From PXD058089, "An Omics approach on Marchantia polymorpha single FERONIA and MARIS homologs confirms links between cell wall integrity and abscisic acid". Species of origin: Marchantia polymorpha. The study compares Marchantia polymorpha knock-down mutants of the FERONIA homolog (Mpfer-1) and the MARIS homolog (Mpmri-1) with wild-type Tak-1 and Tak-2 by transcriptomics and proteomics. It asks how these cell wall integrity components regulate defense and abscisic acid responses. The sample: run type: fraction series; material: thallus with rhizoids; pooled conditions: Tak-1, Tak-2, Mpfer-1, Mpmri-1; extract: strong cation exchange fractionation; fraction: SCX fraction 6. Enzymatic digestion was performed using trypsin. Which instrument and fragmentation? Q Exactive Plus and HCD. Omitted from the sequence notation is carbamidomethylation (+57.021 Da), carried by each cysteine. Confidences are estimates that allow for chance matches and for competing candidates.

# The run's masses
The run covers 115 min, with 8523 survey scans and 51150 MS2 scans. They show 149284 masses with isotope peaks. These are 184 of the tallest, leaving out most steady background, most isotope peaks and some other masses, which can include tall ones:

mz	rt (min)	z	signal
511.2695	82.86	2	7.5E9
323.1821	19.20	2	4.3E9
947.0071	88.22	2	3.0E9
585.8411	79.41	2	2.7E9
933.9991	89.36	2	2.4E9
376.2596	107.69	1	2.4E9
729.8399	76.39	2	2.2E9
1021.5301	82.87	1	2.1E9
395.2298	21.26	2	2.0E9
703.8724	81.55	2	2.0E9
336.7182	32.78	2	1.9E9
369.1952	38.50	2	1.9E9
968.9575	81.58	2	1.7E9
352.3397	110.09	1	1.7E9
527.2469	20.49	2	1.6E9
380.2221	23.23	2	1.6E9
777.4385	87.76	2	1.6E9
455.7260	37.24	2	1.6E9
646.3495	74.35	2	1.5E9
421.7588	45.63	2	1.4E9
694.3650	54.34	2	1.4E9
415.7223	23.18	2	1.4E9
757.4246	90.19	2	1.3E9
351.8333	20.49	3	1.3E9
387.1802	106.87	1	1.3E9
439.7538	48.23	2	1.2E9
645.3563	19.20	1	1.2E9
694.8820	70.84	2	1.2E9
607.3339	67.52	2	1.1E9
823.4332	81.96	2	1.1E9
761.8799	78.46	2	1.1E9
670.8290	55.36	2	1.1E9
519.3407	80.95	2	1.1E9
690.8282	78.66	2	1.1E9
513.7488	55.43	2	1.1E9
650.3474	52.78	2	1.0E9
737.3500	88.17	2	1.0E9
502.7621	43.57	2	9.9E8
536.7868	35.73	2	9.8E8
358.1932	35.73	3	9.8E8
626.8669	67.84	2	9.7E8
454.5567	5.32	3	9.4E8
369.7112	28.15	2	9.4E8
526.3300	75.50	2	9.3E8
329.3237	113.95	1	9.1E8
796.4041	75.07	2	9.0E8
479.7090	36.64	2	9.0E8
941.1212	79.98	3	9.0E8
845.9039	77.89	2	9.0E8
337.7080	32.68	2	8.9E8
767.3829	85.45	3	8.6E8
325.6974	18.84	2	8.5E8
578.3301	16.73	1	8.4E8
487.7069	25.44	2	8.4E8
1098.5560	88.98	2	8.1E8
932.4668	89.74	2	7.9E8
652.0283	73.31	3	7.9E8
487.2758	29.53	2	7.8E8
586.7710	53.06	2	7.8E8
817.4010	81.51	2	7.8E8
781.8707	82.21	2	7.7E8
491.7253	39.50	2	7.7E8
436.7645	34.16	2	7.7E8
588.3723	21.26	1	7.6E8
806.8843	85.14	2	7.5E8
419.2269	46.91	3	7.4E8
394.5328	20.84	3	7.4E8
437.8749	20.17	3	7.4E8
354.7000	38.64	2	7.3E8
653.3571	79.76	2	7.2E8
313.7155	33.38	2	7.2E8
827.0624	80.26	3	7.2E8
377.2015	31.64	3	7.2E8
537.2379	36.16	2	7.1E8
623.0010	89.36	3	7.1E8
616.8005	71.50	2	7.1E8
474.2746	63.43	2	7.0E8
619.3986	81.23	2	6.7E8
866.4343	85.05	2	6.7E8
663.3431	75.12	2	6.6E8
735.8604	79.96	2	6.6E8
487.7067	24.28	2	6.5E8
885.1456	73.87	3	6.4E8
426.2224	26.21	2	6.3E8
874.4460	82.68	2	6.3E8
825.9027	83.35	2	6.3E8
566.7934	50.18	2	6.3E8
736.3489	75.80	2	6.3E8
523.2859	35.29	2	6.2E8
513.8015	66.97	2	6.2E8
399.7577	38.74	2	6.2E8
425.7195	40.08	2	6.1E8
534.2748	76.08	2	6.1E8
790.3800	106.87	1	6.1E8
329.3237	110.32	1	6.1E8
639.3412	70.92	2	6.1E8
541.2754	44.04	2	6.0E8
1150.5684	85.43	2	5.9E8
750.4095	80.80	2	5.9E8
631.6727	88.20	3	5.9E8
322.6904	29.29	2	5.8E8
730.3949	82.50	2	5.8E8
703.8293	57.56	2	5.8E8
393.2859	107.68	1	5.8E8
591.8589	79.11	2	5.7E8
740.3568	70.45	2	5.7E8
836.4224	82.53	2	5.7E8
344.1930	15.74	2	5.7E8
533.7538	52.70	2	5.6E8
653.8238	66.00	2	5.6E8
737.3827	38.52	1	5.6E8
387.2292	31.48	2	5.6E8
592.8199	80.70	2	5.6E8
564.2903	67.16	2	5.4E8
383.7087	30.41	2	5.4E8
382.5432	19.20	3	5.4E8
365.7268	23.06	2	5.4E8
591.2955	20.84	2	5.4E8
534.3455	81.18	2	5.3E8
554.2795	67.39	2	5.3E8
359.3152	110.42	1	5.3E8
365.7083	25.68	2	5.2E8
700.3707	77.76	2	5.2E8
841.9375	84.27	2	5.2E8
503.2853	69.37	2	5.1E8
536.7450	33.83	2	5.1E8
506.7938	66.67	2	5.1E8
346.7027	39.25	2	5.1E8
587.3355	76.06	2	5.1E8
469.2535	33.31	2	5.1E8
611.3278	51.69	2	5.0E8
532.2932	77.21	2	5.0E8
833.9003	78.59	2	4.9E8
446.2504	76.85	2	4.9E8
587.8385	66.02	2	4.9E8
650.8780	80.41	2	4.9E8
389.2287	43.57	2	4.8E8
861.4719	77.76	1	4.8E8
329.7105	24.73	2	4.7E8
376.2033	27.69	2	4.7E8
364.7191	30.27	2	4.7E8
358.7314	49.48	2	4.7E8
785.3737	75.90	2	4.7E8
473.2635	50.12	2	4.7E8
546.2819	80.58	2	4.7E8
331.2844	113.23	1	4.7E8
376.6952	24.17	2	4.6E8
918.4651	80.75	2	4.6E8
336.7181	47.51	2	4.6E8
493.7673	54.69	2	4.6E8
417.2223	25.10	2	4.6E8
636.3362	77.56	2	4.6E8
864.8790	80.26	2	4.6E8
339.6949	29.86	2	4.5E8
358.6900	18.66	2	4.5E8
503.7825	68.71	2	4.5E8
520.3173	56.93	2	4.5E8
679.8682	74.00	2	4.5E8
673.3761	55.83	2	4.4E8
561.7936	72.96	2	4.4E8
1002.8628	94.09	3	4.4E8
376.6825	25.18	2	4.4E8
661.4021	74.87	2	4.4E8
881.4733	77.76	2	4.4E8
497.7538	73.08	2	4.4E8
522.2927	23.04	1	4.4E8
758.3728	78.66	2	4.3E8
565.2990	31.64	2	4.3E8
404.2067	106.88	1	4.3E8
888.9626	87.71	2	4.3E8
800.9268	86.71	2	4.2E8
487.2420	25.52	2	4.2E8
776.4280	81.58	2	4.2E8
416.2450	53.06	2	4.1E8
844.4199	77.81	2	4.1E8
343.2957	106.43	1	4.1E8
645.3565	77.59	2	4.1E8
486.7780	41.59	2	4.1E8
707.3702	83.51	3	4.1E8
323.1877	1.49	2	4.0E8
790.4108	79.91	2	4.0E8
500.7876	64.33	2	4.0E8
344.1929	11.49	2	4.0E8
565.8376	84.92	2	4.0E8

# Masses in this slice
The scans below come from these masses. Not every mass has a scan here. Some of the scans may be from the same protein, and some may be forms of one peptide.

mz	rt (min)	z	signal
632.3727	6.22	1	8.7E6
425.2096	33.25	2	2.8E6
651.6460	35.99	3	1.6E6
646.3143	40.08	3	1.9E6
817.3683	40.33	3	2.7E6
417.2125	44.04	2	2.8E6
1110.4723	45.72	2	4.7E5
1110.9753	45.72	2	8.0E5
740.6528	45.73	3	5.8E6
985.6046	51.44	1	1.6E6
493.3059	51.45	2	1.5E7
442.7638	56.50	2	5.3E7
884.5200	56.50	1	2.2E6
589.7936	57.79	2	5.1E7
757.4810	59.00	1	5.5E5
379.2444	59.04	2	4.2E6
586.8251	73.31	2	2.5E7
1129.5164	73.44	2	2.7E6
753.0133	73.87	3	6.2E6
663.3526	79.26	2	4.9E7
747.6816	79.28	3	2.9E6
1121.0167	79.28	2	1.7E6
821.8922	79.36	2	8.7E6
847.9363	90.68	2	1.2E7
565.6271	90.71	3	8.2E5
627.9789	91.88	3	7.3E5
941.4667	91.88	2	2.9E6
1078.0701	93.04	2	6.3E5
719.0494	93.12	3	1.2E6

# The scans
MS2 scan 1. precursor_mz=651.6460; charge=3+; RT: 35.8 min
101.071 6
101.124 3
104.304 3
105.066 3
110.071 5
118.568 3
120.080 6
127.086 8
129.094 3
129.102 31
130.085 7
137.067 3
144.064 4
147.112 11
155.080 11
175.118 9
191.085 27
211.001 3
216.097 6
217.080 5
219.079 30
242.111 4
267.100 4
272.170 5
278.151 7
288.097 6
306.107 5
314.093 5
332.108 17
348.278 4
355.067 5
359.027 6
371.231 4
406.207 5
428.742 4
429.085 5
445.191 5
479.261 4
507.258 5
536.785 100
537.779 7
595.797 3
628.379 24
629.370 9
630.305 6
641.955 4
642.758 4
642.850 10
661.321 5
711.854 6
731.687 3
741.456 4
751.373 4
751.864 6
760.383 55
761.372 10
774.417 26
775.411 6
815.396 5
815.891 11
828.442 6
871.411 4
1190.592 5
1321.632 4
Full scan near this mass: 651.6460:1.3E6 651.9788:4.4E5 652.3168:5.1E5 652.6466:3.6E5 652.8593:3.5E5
Best hit: M[+15.9949]ASQPTMNSSKPATVQMK - 0.99
Fragment matches:
101.071,Imm-Q
129.102,y1-H2O
130.085,y1-NH3
147.112,y1
155.080,b2-CH4SO
191.085,a2
219.079,b2
242.111,b3-CH4SO
278.151,y2
288.097,b3-H2O
306.107,b3
406.207,y3
630.305,p-CH4SO 3+
661.321,y12 2+
711.854,y13 2+
751.373,y14-H2O 2+
751.864,y14-NH3 2+
760.383,y14 2+
774.417,y7
815.396,y15-H2O 2+
815.891,y15-NH3 2+
1190.592,y11
1321.632,y12

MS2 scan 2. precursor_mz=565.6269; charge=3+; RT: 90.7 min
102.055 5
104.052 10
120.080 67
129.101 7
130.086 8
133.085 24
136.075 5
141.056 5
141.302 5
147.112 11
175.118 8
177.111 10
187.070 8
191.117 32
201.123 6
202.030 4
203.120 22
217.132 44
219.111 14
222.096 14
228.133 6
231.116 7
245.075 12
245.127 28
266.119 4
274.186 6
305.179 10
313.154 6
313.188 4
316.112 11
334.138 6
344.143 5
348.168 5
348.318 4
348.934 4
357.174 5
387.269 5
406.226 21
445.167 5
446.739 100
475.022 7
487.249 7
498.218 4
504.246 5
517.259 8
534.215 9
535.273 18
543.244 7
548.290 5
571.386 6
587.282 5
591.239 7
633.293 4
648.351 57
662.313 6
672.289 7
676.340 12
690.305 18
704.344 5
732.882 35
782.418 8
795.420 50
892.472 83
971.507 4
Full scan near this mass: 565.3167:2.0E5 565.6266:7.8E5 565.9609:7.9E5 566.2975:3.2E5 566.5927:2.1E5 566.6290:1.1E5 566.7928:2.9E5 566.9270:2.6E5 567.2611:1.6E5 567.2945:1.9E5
Best hit: AFADEVGIPFLETSAK - 0.99
Fragment matches:
102.055,Imm-E
120.080,Imm-F
129.101,y1-H2O
130.086,y1-NH3
147.112,y1
187.070,internal-AD
191.117,a2
201.123,y2-NH3
217.132,internal-PF-CO
219.111,b2
245.075,internal-DE
245.127,internal-PF
305.179,y3
316.112,internal-ADE
334.138,internal-FAD
344.143,internal-DEV
406.226,y4
446.739,y8 2+
487.249,internal-PFLE
517.259,y5-H2O
534.215,b5
535.273,y5
648.351,y6
662.313,a7
672.289,b7-H2O
690.305,b7
795.420,y7
892.472,y8

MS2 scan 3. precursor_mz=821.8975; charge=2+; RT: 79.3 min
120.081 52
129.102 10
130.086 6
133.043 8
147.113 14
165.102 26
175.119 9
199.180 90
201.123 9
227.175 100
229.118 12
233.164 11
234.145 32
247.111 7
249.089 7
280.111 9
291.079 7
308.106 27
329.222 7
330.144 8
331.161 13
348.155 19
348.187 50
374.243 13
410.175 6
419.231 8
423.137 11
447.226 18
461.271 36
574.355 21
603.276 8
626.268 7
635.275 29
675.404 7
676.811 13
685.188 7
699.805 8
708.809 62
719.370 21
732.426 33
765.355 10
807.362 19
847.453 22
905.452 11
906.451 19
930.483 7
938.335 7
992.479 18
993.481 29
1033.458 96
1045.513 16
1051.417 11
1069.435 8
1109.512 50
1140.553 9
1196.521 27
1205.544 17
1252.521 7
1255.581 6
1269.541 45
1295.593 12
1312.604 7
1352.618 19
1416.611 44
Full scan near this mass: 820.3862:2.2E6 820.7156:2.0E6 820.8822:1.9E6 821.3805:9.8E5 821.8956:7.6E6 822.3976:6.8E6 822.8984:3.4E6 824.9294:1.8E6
Best hit: ILFCDM[+15.9949]DGTLLNSK - 0.99
Fragment matches:
120.081,Imm-F
129.102,y1-H2O
130.086,y1-NH3
133.043,Imm-C(cam)
147.113,y1
199.180,a2
227.175,b2
234.145,y2
280.111,internal-FC-CO
308.106,internal-FC
331.161,y3-NH3
348.187,y3
374.243,b3
461.271,y4
574.355,y5
603.276,y11-CH4SO 2+
626.268,y11-H2O 2+
635.275,y11 2+
675.404,y6
676.811,y12-CH4SO 2+
699.805,y12-H2O 2+
708.809,y12 2+
732.426,y7
765.355,y13 2+
847.453,y8
930.483,y9-CH4SO
1045.513,y10-CH4SO
1051.417,b9-H2O
1069.435,b9
1109.512,y10
1205.544,y11-CH4SO
1252.521,y11-NH3
1269.541,y11
1295.593,b11
1352.618,y12-CH4SO
1416.611,y12
Another precursor seems to contribute: VTM[+15.9949]VYPEPFCMPR, 2+, precursor 821.88. Ions: y1 175.119, b2 201.123, b3 348.155, b4 447.226, y6 807.362, y8 1033.458, y9 1196.521

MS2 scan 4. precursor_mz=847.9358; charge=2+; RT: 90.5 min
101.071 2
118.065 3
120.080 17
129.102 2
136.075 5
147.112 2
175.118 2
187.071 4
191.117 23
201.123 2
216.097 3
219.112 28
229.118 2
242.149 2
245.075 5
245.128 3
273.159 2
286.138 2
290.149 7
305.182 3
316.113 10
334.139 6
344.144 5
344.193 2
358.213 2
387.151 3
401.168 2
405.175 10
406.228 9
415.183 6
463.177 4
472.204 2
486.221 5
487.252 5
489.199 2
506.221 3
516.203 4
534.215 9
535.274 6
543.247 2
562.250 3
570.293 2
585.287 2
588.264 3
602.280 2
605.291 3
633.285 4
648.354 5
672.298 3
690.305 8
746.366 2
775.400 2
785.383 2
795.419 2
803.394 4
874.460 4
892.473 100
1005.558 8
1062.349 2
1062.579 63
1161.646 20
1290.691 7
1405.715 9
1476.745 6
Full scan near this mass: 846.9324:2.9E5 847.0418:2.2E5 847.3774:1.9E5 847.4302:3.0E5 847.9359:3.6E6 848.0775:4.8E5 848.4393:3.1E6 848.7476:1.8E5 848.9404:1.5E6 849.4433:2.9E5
The same neutral mass as scan 2, in a different charge state and at about the same time. The peaks in common include that scan's b7, y1, y3, y4, y5, y6, y7 and y8.
Best hit: AFADEVGIPFLETSAK - 0.99
Fragment matches:
120.080,Imm-F
129.102,y1-H2O
147.112,y1
187.071,internal-AD
191.117,a2
201.123,y2-NH3
219.112,b2
229.118,internal-EV
245.075,internal-DE
245.128,internal-PF
286.138,internal-EVG
290.149,b3
305.182,y3
316.113,internal-ADE
334.139,internal-FAD
344.144,internal-DEV
358.213,internal-IPF
401.168,internal-DEVG
405.175,b4
406.228,y4
415.183,internal-ADEV
463.177,internal-FADE
487.252,internal-PFLE
506.221,a5
516.203,b5-H2O
534.215,b5
535.274,y5
605.291,a6
633.285,b6
648.354,y6
672.298,b7-H2O
690.305,b7
775.400,a8
785.383,b8-H2O
795.419,y7
803.394,b8
874.460,y8-H2O
892.473,y8
1005.558,y9
1062.579,y10
1161.646,y11
1290.691,y12
1405.715,y13
1476.745,y14

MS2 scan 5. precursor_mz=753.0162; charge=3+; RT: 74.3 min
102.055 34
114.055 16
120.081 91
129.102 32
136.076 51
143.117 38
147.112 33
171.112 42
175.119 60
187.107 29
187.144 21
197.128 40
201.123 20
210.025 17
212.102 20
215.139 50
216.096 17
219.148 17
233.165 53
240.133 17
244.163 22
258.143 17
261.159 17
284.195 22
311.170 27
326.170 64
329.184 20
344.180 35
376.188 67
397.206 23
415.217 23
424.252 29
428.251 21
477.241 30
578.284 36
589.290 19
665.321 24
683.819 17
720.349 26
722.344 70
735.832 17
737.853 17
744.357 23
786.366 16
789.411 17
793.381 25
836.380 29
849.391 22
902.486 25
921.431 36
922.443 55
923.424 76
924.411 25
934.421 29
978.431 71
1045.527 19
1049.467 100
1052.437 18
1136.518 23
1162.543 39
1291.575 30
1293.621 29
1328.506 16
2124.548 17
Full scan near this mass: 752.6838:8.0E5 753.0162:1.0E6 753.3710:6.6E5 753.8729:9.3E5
Best hit: GLISAVSNSVM[+15.9949]EESNGSTTSGGR as its M+1 isotope - 0.55 / GLISAVSN[+0.9840]SVM[+15.9949]EESNGSTTSGGR - 0.30
A deamidated peptide is hard to tell from a heavier isotope of the unmodified one.
Fragment matches for the leading candidate:
102.055,Imm-E
143.117,a2
171.112,b2
175.119,y1
240.133,internal-SAV-H2O
258.143,internal-SAV
284.195,b3
376.188,y4
424.252,b5-H2O
477.241,y5
578.284,y6
665.321,y7
722.344,y8
836.380,y9
923.424,y10
934.421,y19-H2O 2+
978.431,y20-NH3 2+

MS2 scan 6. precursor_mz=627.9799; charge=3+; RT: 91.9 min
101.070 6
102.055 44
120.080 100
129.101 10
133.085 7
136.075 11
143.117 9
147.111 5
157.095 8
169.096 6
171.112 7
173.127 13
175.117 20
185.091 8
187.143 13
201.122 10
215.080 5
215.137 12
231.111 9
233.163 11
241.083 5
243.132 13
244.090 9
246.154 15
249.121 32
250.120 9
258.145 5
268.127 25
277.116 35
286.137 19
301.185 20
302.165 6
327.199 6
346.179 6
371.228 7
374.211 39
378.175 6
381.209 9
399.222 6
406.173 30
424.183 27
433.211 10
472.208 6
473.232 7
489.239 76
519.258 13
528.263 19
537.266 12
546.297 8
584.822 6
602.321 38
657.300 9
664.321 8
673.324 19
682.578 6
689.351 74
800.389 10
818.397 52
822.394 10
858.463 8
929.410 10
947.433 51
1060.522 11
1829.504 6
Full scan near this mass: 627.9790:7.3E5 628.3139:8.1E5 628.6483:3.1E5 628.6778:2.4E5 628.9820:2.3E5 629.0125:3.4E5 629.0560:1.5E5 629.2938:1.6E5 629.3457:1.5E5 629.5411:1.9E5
Best hit: EFFLPSTLEESIDQAR - 0.99
Fragment matches:
101.070,Imm-Q
102.055,a1
120.080,Imm-F
157.095,internal-PS-CO
173.127,internal-SI-CO
175.117,y1
185.091,internal-PS
187.143,internal-TL-CO
201.122,internal-SI
215.137,internal-TL
243.132,internal-LE
244.090,internal-DQ
246.154,y2
249.121,a2
268.127,internal-PST-H2O
277.116,b2
286.137,internal-PST
374.211,y3
399.222,internal-LPST
406.173,b3-H2O
424.183,b3
472.208,y4-NH3
489.239,y4
519.258,b4-H2O
528.263,internal-PSTLE
537.266,b4
602.321,y5
657.300,internal-PSTLEE
664.321,y12-H2O 2+
673.324,y12 2+
689.351,y6
800.389,y7-H2O
818.397,y7
822.394,b7
947.433,y8
1060.522,y9

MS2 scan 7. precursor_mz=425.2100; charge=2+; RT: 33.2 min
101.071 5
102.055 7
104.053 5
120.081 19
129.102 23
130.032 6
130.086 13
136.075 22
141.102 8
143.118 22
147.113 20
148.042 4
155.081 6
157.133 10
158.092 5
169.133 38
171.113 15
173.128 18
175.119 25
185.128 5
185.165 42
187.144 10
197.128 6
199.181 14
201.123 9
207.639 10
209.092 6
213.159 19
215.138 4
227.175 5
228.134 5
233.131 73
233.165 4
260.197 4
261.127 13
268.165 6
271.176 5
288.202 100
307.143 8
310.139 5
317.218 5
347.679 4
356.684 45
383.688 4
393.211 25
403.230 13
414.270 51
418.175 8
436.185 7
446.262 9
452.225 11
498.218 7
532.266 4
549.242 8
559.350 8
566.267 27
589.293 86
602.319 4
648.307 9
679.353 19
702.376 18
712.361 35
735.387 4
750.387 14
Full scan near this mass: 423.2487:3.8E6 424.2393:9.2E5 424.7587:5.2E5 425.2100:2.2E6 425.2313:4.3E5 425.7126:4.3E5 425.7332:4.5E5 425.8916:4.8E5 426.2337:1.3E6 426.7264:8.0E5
Best hit: M[+15.9949]LGEDLR - 0.99
Fragment matches:
102.055,Imm-E
104.053,Imm-M
158.092,y1-NH3
175.119,y1
197.128,b2-CH4SO
233.131,a2
261.127,b2
271.176,y2-NH3
288.202,y2
393.211,p-CH4SO 2+
403.230,y3
498.218,b5-CH4SO
532.266,y4
589.293,y5
702.376,y6

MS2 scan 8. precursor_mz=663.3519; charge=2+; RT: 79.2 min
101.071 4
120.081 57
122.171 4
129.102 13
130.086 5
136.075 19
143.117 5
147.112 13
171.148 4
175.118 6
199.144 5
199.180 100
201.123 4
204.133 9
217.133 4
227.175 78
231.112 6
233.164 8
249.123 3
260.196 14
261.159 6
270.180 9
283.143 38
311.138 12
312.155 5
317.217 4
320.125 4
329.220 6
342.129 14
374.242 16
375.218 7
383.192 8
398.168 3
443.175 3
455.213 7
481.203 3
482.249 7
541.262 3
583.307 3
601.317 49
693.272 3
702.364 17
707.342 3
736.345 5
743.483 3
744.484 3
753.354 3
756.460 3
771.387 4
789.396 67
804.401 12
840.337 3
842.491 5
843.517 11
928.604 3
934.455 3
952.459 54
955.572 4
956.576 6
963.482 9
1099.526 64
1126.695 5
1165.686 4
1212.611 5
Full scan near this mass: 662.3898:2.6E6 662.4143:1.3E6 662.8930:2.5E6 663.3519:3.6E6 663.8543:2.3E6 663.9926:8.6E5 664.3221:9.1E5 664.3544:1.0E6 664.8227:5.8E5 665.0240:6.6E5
Best hit: LLFYSTPEDIK - 0.99
Fragment matches:
120.081,Imm-F
129.102,y1-H2O
130.086,y1-NH3
136.075,Imm-Y
147.112,y1
199.180,a2
227.175,b2
233.164,internal-LF-CO
260.196,y2
261.159,internal-LF
283.143,internal-FY-CO
311.138,internal-FY
342.129,internal-PED
374.242,b3
398.168,internal-FYS
443.175,internal-TPED
455.213,internal-PEDI
541.262,y9-H2O 2+
583.307,y5-H2O
601.317,y5
702.364,y6
771.387,y7-H2O
789.396,y7
934.455,y8-H2O
952.459,y8
1099.526,y9
1212.611,y10

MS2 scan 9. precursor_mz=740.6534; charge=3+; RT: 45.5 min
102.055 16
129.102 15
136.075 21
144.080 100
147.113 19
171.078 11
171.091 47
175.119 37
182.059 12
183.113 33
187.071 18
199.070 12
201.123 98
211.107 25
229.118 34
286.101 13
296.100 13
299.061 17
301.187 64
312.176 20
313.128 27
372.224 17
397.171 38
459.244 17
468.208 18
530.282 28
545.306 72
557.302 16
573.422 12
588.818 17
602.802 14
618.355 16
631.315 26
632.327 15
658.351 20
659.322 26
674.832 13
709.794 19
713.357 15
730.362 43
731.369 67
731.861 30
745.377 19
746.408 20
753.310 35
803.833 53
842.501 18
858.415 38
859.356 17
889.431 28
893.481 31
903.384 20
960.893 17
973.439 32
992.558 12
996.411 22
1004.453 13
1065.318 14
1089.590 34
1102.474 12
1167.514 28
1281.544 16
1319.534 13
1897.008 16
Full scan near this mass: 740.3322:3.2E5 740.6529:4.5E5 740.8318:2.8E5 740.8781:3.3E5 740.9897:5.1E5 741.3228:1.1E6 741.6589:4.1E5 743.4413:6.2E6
Best hit: EVADAQTSSNDEDGAAEAFHR - 0.99
Fragment matches:
102.055,a1
175.119,y1
201.123,a2
211.107,b2-H2O
229.118,b2
312.176,y2
397.171,b4-H2O
459.244,y3
468.208,b5-H2O
530.282,y4
659.322,y5
709.794,y13 2+
730.362,y6
753.310,y14 2+
803.833,y15 2+
858.415,y8
859.356,y16-NH3 2+
903.384,y17 2+
960.893,y18 2+
973.439,y9
996.411,y19 2+
1102.474,y10

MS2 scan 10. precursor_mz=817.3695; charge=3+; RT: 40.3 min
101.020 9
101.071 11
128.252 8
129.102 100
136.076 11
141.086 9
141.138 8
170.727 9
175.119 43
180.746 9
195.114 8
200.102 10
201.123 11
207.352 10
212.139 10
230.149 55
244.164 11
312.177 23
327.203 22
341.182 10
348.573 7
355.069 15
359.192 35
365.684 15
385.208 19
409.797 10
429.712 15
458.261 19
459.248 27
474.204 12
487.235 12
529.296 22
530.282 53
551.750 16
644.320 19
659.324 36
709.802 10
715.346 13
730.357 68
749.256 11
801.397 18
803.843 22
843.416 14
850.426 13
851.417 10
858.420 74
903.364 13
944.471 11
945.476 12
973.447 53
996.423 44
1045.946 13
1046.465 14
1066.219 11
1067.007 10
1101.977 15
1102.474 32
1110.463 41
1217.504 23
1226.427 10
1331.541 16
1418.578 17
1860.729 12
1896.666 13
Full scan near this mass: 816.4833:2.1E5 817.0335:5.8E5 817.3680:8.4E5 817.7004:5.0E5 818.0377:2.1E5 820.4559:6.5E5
Best hit: TKEVADAQTSSNDEDGAAEAFHR as its M+1 isotope - 0.99
Fragment matches:
101.071,Imm-Q
175.119,y1
200.102,internal-AQ
212.139,b2-H2O
230.149,b2
312.177,y2
341.182,b3-H2O
359.192,b3
365.684,y6 2+
429.712,y8 2+
458.261,b4
459.248,y3
487.235,y9 2+
529.296,b5
530.282,y4
551.750,y10 2+
644.320,b6
659.324,y5
709.802,y13 2+
730.357,y6
801.397,y7
803.843,y15 2+
843.416,b8
858.420,y8
944.471,b9
945.476,b9 isotope
973.447,y9
996.423,y19 2+
1045.946,y20 2+
1101.977,y21-NH3 2+
1102.474,y10
1110.463,y21 2+
1217.504,y11
1331.541,y12
1418.578,y13

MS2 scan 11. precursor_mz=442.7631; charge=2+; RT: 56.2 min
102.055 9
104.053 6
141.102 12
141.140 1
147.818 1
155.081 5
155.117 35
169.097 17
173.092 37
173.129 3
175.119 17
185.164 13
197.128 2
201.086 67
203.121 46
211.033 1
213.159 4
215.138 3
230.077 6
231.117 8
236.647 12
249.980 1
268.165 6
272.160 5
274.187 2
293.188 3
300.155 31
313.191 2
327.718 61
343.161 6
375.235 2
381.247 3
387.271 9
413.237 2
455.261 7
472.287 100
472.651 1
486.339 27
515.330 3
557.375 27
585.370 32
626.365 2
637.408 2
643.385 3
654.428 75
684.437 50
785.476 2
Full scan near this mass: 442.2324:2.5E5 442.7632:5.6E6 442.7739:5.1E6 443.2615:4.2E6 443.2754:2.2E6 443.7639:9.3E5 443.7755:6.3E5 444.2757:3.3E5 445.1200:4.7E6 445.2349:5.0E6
Best hit: AEVIPSLR - 0.99
Fragment matches:
102.055,Imm-E
173.092,a2
175.119,y1
185.164,internal-VI-CO
201.086,b2
213.159,internal-VI
236.647,y4 2+
272.160,a3
293.188,y5 2+
300.155,b3
375.235,y3
413.237,b4
455.261,y4-NH3
472.287,y4
585.370,y5
684.437,y6
Another precursor seems to contribute: VMPAVIVR, 2+, precursor 442.77. Ions: b2 231.117, y2 274.187, y3 387.271, y4 486.339, y5 557.375, y6 654.428

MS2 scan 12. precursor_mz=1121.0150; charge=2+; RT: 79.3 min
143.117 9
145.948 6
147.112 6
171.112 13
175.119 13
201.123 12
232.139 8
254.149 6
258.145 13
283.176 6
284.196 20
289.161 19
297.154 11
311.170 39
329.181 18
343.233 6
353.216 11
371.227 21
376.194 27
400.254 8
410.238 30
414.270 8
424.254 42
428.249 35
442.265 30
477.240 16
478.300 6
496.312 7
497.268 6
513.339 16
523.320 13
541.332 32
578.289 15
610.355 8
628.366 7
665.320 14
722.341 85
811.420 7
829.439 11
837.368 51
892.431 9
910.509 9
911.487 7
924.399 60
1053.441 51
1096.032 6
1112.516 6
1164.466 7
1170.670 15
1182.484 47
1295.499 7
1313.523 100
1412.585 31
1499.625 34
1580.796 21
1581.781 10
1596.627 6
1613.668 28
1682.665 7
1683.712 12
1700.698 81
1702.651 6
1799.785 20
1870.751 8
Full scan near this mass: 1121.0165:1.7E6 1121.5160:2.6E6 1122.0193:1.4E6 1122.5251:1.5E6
Best hit: GLISAVSNSVMEESN[+0.9840]GSTTSGGR - 0.99
Fragment matches:
143.117,a2
171.112,b2
175.119,y1
201.123,internal-IS
232.139,y2
258.145,internal-SAV
284.196,b3
289.161,y3
343.233,a4
353.216,b4-H2O
371.227,b4
376.194,y4
414.270,a5
424.254,b5-H2O
442.265,b5
477.240,y5
513.339,a6
523.320,b6-H2O
541.332,b6
578.289,y6
610.355,b7-H2O
628.366,b7
665.320,y7
722.341,y8
829.439,b9
837.368,y9
911.487,b10-NH3
924.399,y10
1053.441,y11
1164.466,y12-H2O
1182.484,y12
1313.523,y13
1412.585,y14
1499.625,y15
1596.627,y16-NH3
1613.668,y16
1700.698,y17

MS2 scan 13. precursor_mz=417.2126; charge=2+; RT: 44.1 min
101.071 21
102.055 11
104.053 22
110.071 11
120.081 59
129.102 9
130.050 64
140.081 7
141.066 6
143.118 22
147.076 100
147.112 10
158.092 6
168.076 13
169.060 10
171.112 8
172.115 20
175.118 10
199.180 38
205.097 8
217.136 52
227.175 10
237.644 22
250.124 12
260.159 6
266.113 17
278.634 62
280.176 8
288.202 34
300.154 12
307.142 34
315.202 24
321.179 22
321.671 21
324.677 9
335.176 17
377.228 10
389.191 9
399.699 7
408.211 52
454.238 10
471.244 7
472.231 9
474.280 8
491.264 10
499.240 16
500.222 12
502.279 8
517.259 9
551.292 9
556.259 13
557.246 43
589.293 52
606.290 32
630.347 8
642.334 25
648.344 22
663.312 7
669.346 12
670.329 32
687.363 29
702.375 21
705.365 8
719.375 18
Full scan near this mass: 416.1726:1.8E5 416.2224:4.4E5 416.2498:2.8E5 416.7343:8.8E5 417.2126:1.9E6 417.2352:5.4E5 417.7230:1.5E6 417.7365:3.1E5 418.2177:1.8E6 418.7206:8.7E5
Relative to scan 7, the neutral mass is about 15.99 Da lighter. The peaks in common include that scan's y1, y2, y5 and y6.
Best hit: MLGEDLR - 0.90
Fragment matches:
102.055,Imm-E
104.053,Imm-M
158.092,y1-NH3
175.118,y1
217.136,a2
288.202,y2
408.211,p-H2O 2+
589.293,y5
702.375,y6

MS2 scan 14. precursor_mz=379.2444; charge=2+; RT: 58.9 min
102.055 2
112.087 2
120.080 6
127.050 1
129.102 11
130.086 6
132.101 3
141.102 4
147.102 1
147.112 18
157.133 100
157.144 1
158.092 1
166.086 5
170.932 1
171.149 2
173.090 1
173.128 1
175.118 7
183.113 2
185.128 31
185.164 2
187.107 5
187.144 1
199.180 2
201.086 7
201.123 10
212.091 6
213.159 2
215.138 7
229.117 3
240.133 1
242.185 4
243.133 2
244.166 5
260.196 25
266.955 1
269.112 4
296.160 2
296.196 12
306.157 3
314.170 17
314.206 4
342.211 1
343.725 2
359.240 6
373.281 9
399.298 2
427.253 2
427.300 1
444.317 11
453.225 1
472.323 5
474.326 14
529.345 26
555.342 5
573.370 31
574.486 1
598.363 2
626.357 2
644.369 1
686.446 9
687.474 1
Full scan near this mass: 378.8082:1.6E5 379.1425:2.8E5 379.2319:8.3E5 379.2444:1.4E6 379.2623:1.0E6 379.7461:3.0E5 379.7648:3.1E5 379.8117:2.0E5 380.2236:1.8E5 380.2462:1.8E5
Best hit: ALEALLK - 0.99
Fragment matches:
102.055,Imm-E
129.102,y1-H2O
130.086,y1-NH3
147.112,y1
157.133,a2
173.090,internal-EA-CO
185.128,b2
201.086,internal-EA
215.138,internal-LE-CO
242.185,y2-H2O
243.133,internal-LE
260.196,y2
296.160,b3-H2O
314.170,b3
343.725,y6 2+
373.281,y3
427.253,internal-LEAL
444.317,y4
686.446,y6

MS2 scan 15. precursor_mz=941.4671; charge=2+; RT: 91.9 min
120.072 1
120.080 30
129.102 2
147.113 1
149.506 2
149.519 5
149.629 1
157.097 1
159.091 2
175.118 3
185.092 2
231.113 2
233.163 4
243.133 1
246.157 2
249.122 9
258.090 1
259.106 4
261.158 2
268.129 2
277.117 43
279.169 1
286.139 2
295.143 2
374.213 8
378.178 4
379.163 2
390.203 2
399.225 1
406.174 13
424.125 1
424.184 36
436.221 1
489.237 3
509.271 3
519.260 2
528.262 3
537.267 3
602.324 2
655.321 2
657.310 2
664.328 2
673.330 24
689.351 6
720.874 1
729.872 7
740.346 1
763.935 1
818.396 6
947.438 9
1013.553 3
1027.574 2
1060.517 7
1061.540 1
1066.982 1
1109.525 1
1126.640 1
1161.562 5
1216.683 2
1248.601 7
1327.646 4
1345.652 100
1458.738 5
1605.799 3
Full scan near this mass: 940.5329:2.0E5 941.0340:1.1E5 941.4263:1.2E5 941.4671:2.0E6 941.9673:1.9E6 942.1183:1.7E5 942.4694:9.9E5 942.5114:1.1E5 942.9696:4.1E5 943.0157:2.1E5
Same neutral mass as scan 6, in a different charge state and at about the same time. Recurring here: that scan's y3, y4, y5, y6, y7, y8, y9 and y12 2+.
Best hit: EFFLPSTLEESIDQAR - 0.99
Fragment matches:
120.080,Imm-F
157.097,internal-PS-CO
175.118,y1
185.092,internal-PS
233.163,internal-FL-CO
243.133,internal-LE
246.157,y2
249.122,a2
259.106,b2-H2O
261.158,internal-FL
268.129,internal-PST-H2O
277.117,b2
286.139,internal-PST
295.143,internal-FF
374.213,y3
399.225,internal-LPST
406.174,b3-H2O
424.184,b3
489.237,y4
509.271,a4
519.260,b4-H2O
528.262,internal-PSTLE
537.267,b4
602.324,y5
657.310,internal-PSTLEE
664.328,y12-H2O 2+
673.330,y12 2+
689.351,y6
729.872,y13 2+
818.396,y7
947.438,y8
1060.517,y9
1161.562,y10
1248.601,y11
1327.646,y12-H2O
1345.652,y12
1458.738,y13
1605.799,y14

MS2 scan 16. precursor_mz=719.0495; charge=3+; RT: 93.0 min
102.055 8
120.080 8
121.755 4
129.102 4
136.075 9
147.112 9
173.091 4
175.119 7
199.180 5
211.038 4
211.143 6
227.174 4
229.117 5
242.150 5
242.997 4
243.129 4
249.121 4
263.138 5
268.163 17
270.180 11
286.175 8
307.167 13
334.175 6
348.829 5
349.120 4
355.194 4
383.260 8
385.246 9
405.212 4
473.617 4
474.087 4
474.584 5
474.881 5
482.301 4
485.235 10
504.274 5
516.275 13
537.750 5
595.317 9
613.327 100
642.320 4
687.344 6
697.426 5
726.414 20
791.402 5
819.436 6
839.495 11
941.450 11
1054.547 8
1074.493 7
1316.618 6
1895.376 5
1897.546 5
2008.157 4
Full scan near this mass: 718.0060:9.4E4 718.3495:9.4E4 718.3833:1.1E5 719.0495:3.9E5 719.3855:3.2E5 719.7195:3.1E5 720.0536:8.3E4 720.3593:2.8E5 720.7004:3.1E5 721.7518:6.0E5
Best hit: ATLVQALDDM[+15.9949]LEILPPGQSK - 0.99
Fragment matches:
102.055,Imm-E
129.102,y1-H2O
147.112,y1
173.091,b2
199.180,internal-IL-CO
211.143,internal-LP
227.174,internal-IL
229.117,internal-LD
268.163,b3-H2O
286.175,b3
307.167,y6 2+
355.194,y7-NH3 2+
385.246,b4
516.275,y5
595.317,y6-H2O
613.327,y6
697.426,b7
726.414,y7
839.495,y8
1316.618,b12

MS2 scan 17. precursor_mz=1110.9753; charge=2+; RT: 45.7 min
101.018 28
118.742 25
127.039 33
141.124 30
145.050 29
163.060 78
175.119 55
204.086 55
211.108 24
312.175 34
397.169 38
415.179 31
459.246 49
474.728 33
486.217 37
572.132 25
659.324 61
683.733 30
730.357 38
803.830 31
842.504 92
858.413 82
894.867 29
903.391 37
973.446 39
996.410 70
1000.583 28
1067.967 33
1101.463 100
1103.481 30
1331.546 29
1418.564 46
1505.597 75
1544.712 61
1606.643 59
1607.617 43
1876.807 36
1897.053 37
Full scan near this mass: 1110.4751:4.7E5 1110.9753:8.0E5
Best hit: EVADAQTSSNDEDGAAEAFHR as its M+1 isotope - 0.99
Fragment matches:
175.119,y1
211.108,b2-H2O
312.175,y2
397.169,b4-H2O
415.179,b4
459.246,y3
486.217,b5
659.324,y5
730.357,y6
803.830,y15 2+
858.413,y8
894.867,y17-NH3 2+
903.391,y17 2+
973.446,y9
996.410,y19 2+
1101.463,p-H2O 2+
1331.546,y12
1418.564,y13
1505.597,y14
1606.643,y15

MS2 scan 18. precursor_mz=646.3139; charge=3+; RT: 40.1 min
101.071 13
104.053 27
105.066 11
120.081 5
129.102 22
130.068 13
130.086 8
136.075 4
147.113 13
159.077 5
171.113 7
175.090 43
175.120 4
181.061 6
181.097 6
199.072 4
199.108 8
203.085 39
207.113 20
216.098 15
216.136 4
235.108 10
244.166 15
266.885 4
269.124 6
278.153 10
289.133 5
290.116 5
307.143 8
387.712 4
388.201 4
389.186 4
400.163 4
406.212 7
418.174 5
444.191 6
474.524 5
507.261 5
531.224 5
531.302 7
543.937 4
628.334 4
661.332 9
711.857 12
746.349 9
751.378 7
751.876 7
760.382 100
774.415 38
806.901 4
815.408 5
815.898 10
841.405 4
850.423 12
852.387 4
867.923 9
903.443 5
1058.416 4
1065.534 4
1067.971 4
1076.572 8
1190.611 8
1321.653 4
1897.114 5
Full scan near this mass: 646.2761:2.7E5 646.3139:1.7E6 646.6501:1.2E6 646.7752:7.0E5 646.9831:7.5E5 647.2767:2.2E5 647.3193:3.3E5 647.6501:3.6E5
Compared with scan 1, the neutral mass is about 16.00 Da lighter. The peaks in common include scan 1's y2, y3, y7, y11, y12, y12 2+, y13 2+ and y14 2+. Shifted by that mass: that scan's b2 to 203.085, b3 to 290.116.
Best hit: MASQPTMNSSKPATVQMK - 0.99
Fragment matches:
101.071,Imm-Q
104.053,Imm-M
129.102,y1-H2O
130.086,y1-NH3
147.113,y1
159.077,internal-AS
171.113,internal-PT-CO
175.090,a2
181.097,internal-PT-H2O
199.108,internal-PT
203.085,b2
216.098,internal-SQ
278.153,y2
290.116,b3
387.712,y7 2+
388.201,y3-H2O
389.186,y3-NH3
400.163,b4-H2O
406.212,y3
418.174,b4
444.191,internal-PTMN
531.224,internal-PTMNS
661.332,y12 2+
711.857,y13 2+
751.378,y14-H2O 2+
751.876,y14-NH3 2+
760.382,y14 2+
774.415,y7
815.408,y15-H2O 2+
815.898,y15-NH3 2+
867.923,y16 2+
903.443,y17 2+
1076.572,y10
1190.611,y11
1321.653,y12

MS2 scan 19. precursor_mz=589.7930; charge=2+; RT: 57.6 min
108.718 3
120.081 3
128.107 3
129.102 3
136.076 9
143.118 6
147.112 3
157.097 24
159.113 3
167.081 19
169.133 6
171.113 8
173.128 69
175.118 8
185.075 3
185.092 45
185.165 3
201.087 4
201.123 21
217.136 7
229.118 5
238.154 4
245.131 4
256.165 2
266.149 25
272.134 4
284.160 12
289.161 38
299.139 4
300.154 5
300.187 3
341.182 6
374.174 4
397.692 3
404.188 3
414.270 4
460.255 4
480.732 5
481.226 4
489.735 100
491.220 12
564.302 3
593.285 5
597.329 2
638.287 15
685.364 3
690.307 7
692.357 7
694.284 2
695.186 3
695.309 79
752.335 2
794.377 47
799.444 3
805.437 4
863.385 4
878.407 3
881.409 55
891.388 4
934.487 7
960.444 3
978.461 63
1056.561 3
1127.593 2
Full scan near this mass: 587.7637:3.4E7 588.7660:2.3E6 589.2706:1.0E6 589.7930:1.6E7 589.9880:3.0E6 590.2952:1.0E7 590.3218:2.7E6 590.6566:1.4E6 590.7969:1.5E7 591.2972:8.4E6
Best hit: SIPSVGFSDNR - 0.99
Fragment matches:
120.081,Imm-F
129.102,internal-VG-CO
157.097,internal-VG
167.081,internal-PS-H2O
173.128,a2
175.118,y1
185.092,internal-PS
201.123,b2
266.149,internal-PSV-H2O
272.134,y2-NH3
284.160,internal-PSV
289.161,y2
341.182,internal-PSVG
397.692,y7 2+
404.188,y3
480.732,y9-H2O 2+
481.226,y9-NH3 2+
489.735,y9 2+
491.220,y4
638.287,y5
695.309,y6
794.377,y7
881.409,y8
960.444,y9-H2O
978.461,y9

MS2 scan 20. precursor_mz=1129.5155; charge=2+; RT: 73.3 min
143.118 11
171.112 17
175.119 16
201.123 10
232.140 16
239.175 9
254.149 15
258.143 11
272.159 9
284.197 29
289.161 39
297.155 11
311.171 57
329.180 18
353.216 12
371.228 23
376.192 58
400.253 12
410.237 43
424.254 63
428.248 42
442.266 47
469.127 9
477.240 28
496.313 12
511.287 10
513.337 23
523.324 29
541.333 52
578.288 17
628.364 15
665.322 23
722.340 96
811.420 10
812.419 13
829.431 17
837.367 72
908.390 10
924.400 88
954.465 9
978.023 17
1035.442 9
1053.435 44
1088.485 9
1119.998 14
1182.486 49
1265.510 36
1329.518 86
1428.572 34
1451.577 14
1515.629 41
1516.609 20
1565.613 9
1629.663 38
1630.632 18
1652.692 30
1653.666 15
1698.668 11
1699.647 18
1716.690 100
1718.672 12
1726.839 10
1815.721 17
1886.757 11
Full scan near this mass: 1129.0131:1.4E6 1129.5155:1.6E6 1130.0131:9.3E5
Best hit: GLISAVSNSVM[+15.9949]EESN[+0.9840]GSTTSGGR as its M+1 isotope - 0.90
Fragment matches:
143.118,a2
171.112,b2
175.119,y1
201.123,internal-IS
232.140,y2
254.149,internal-ISA-H2O
258.143,internal-SAV
272.159,internal-ISA
284.197,b3
289.161,y3
353.216,b4-H2O
371.228,b4
376.192,y4
424.254,b5-H2O
442.266,b5
477.240,y5
513.337,a6
523.324,b6-H2O
541.333,b6
578.288,y6
628.364,b7
665.322,y7
722.340,y8
812.419,b9-NH3
837.367,y9
908.390,y18 2+
924.400,y10
1053.435,y11
1119.998,p-H2O 2+
1182.486,y12
1329.518,y13
1515.629,y15
1629.663,y16
1652.692,y17-CH4SO
1698.668,y17-H2O
1716.690,y17

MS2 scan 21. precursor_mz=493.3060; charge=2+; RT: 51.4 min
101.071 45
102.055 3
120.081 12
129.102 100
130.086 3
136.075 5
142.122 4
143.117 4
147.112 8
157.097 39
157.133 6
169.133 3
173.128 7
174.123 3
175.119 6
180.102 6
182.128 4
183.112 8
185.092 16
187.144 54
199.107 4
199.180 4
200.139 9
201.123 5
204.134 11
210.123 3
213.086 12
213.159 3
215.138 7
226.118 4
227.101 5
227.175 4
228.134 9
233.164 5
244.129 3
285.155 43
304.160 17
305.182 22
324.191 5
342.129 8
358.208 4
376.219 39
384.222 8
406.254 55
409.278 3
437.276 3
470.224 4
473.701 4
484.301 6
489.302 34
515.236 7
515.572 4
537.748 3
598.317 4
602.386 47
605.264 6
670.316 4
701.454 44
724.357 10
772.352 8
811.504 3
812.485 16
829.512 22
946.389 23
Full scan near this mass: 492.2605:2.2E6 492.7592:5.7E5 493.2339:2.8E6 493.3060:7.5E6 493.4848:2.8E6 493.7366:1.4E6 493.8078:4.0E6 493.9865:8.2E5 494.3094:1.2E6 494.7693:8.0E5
Best hit: GVQVIIATGK - 0.99
Fragment matches:
101.071,Imm-Q
129.102,a2
130.086,y1-NH3
147.112,y1
157.097,b2
199.180,internal-II-CO
200.139,internal-VQ-CO
204.134,y2
213.159,internal-VI
227.175,internal-II
228.134,internal-VQ
285.155,b3
305.182,y3
358.208,y4-H2O
376.219,y4
384.222,b4
406.254,y8-H2O 2+
484.301,p-H2O 2+
489.302,y5
602.386,y6
701.454,y7
811.504,y8-H2O
812.485,y8-NH3
829.512,y8

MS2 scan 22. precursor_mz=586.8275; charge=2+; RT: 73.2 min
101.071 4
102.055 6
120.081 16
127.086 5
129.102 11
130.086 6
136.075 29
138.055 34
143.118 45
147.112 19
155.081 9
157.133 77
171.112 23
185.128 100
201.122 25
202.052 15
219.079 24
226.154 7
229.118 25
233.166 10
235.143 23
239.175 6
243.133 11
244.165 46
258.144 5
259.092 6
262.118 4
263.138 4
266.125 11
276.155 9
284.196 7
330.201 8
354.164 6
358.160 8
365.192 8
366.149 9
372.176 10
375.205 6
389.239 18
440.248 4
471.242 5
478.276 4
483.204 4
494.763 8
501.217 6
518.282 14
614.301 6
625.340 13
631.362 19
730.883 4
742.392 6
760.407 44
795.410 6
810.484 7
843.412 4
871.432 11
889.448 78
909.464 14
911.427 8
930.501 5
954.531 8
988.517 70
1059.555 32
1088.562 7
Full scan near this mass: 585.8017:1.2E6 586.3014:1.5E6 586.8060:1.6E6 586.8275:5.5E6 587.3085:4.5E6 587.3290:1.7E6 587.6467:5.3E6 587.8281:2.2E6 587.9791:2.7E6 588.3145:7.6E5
Best hit: LAVEELELEK - 0.90
Fragment matches:
102.055,Imm-E
129.102,y1-H2O
130.086,y1-NH3
143.118,internal-AV-CO
147.112,y1
157.133,a2
171.112,internal-AV
185.128,b2
201.122,internal-VE-CO
229.118,internal-VE
243.133,internal-EL
258.144,y2-H2O
259.092,internal-EE
276.155,y2
284.196,b3
354.164,internal-EEL-H2O
358.160,internal-VEE
372.176,internal-EEL
389.239,y3
471.242,internal-VEEL
494.763,y8 2+
501.217,internal-EELE
518.282,y4
631.362,y5
742.392,y6-H2O
760.407,y6
871.432,y7-H2O
889.448,y7
988.517,y8
1059.555,y9

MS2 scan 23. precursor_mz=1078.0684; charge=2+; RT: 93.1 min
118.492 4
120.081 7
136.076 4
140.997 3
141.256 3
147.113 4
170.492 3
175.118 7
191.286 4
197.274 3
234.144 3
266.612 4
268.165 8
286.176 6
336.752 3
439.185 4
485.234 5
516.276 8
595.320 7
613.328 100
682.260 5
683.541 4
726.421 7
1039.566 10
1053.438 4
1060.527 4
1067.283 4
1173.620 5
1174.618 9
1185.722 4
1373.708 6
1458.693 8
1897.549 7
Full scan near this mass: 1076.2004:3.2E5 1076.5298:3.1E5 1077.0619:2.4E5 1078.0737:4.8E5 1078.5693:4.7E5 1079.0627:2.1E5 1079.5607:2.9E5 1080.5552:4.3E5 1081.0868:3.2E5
The same neutral mass as scan 16, at another charge and at about the same time. The peaks in common include that scan's b3, y1, y5, y6 and y7.
Best hit: ATLVQALDDM[+15.9949]LEILPPGQSK - 0.90
Fragment matches:
147.113,y1
234.144,y2
268.165,b3-H2O
286.176,b3
516.276,y5
595.320,y6-H2O
613.328,y6
726.421,y7

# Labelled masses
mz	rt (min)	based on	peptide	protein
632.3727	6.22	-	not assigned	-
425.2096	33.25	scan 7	M[+15.9949]LGEDLR	DUF1995 domain-containing protein (A0A176WGM7)
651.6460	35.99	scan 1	M[+15.9949]ASQPTMNSSKPATVQMK	Uncharacterized protein (A0A176VFV6)
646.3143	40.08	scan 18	MASQPTMNSSKPATVQMK	Uncharacterized protein (A0A176VFV6)
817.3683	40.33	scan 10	TKEVADAQTSSNDEDGAAEAFHR as its M+1 isotope	Uncharacterized protein (A0A176WC84)
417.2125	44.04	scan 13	MLGEDLR	DUF1995 domain-containing protein (A0A176WGM7)
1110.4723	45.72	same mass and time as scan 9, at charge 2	EVADAQTSSNDEDGAAEAFHR	Uncharacterized protein (A0A176WC84)
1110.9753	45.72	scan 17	EVADAQTSSNDEDGAAEAFHR as its M+1 isotope	Uncharacterized protein (A0A176WC84)
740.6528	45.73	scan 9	EVADAQTSSNDEDGAAEAFHR	Uncharacterized protein (A0A176WC84)
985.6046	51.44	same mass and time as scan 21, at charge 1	GVQVIIATGK	Uncharacterized protein (A0A176WC84)
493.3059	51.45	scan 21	GVQVIIATGK	Uncharacterized protein (A0A176WC84)
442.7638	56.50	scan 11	AEVIPSLR	Uncharacterized protein (A0A176WC84)
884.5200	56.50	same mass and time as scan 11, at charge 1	AEVIPSLR	Uncharacterized protein (A0A176WC84)
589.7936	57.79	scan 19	SIPSVGFSDNR	Uncharacterized protein (A0A176WC84)
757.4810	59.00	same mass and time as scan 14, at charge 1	ALEALLK	DUF1995 domain-containing protein (A0A176WGM7)
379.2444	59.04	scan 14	ALEALLK	DUF1995 domain-containing protein (A0A176WGM7)
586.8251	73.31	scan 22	LAVEELELEK	Uncharacterized protein (A0A176WC84)
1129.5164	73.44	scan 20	GLISAVSNSVM[+15.9949]EESN[+0.9840]GSTTSGGR as its M+1 isotope	Uncharacterized protein (A0A176WC84)
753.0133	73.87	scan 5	GLISAVSNSVM[+15.9949]EESNGSTTSGGR as its M+1 isotope (uncertain)	Uncharacterized protein (A0A176WC84)
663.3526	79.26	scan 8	LLFYSTPEDIK	Uncharacterized protein (A0A176WC84)
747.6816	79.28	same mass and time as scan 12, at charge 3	GLISAVSNSVMEESN[+0.9840]GSTTSGGR	Uncharacterized protein (A0A176WC84)
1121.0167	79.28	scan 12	GLISAVSNSVMEESN[+0.9840]GSTTSGGR	Uncharacterized protein (A0A176WC84)
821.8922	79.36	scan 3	ILFCDM[+15.9949]DGTLLNSK	Uncharacterized protein (A0A176WC84)
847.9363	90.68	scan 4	AFADEVGIPFLETSAK	Uncharacterized protein (A0A176VFV6)
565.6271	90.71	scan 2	AFADEVGIPFLETSAK	Uncharacterized protein (A0A176VFV6)
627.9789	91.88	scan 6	EFFLPSTLEESIDQAR	DUF1995 domain-containing protein (A0A176WGM7)
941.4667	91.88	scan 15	EFFLPSTLEESIDQAR	DUF1995 domain-containing protein (A0A176WGM7)
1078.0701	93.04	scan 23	ATLVQALDDM[+15.9949]LEILPPGQSK	Uncharacterized protein (A0A176WC84)
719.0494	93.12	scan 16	ATLVQALDDM[+15.9949]LEILPPGQSK	Uncharacterized protein (A0A176WC84)

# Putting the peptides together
- Scans 1, 2, 4 and 18: 2 peptides of Uncharacterized protein (AXG93_1860s1430, A0A176VFV6). These scans cover residues 204-219 and 239-256 of its 268 residues.
- Scans 3, 5, 8, 9, 10, 11, 12, 16, 17, 19, 20, 21, 22 and 23: 10 peptides of Uncharacterized protein (AXG93_3884s1220, A0A176WC84). These scans cover residues 142-151, 269-291, 307-320, 338-347, 411-421, 449-456, 499-509, 524-543 and 590-612 of its 616 residues.
- Scans 6, 7, 13, 14 and 15: 3 peptides of DUF1995 domain-containing protein (AXG93_2278s1230, A0A176WGM7). These scans cover residues 152-167, 320-326 and 360-366 of its 394 residues.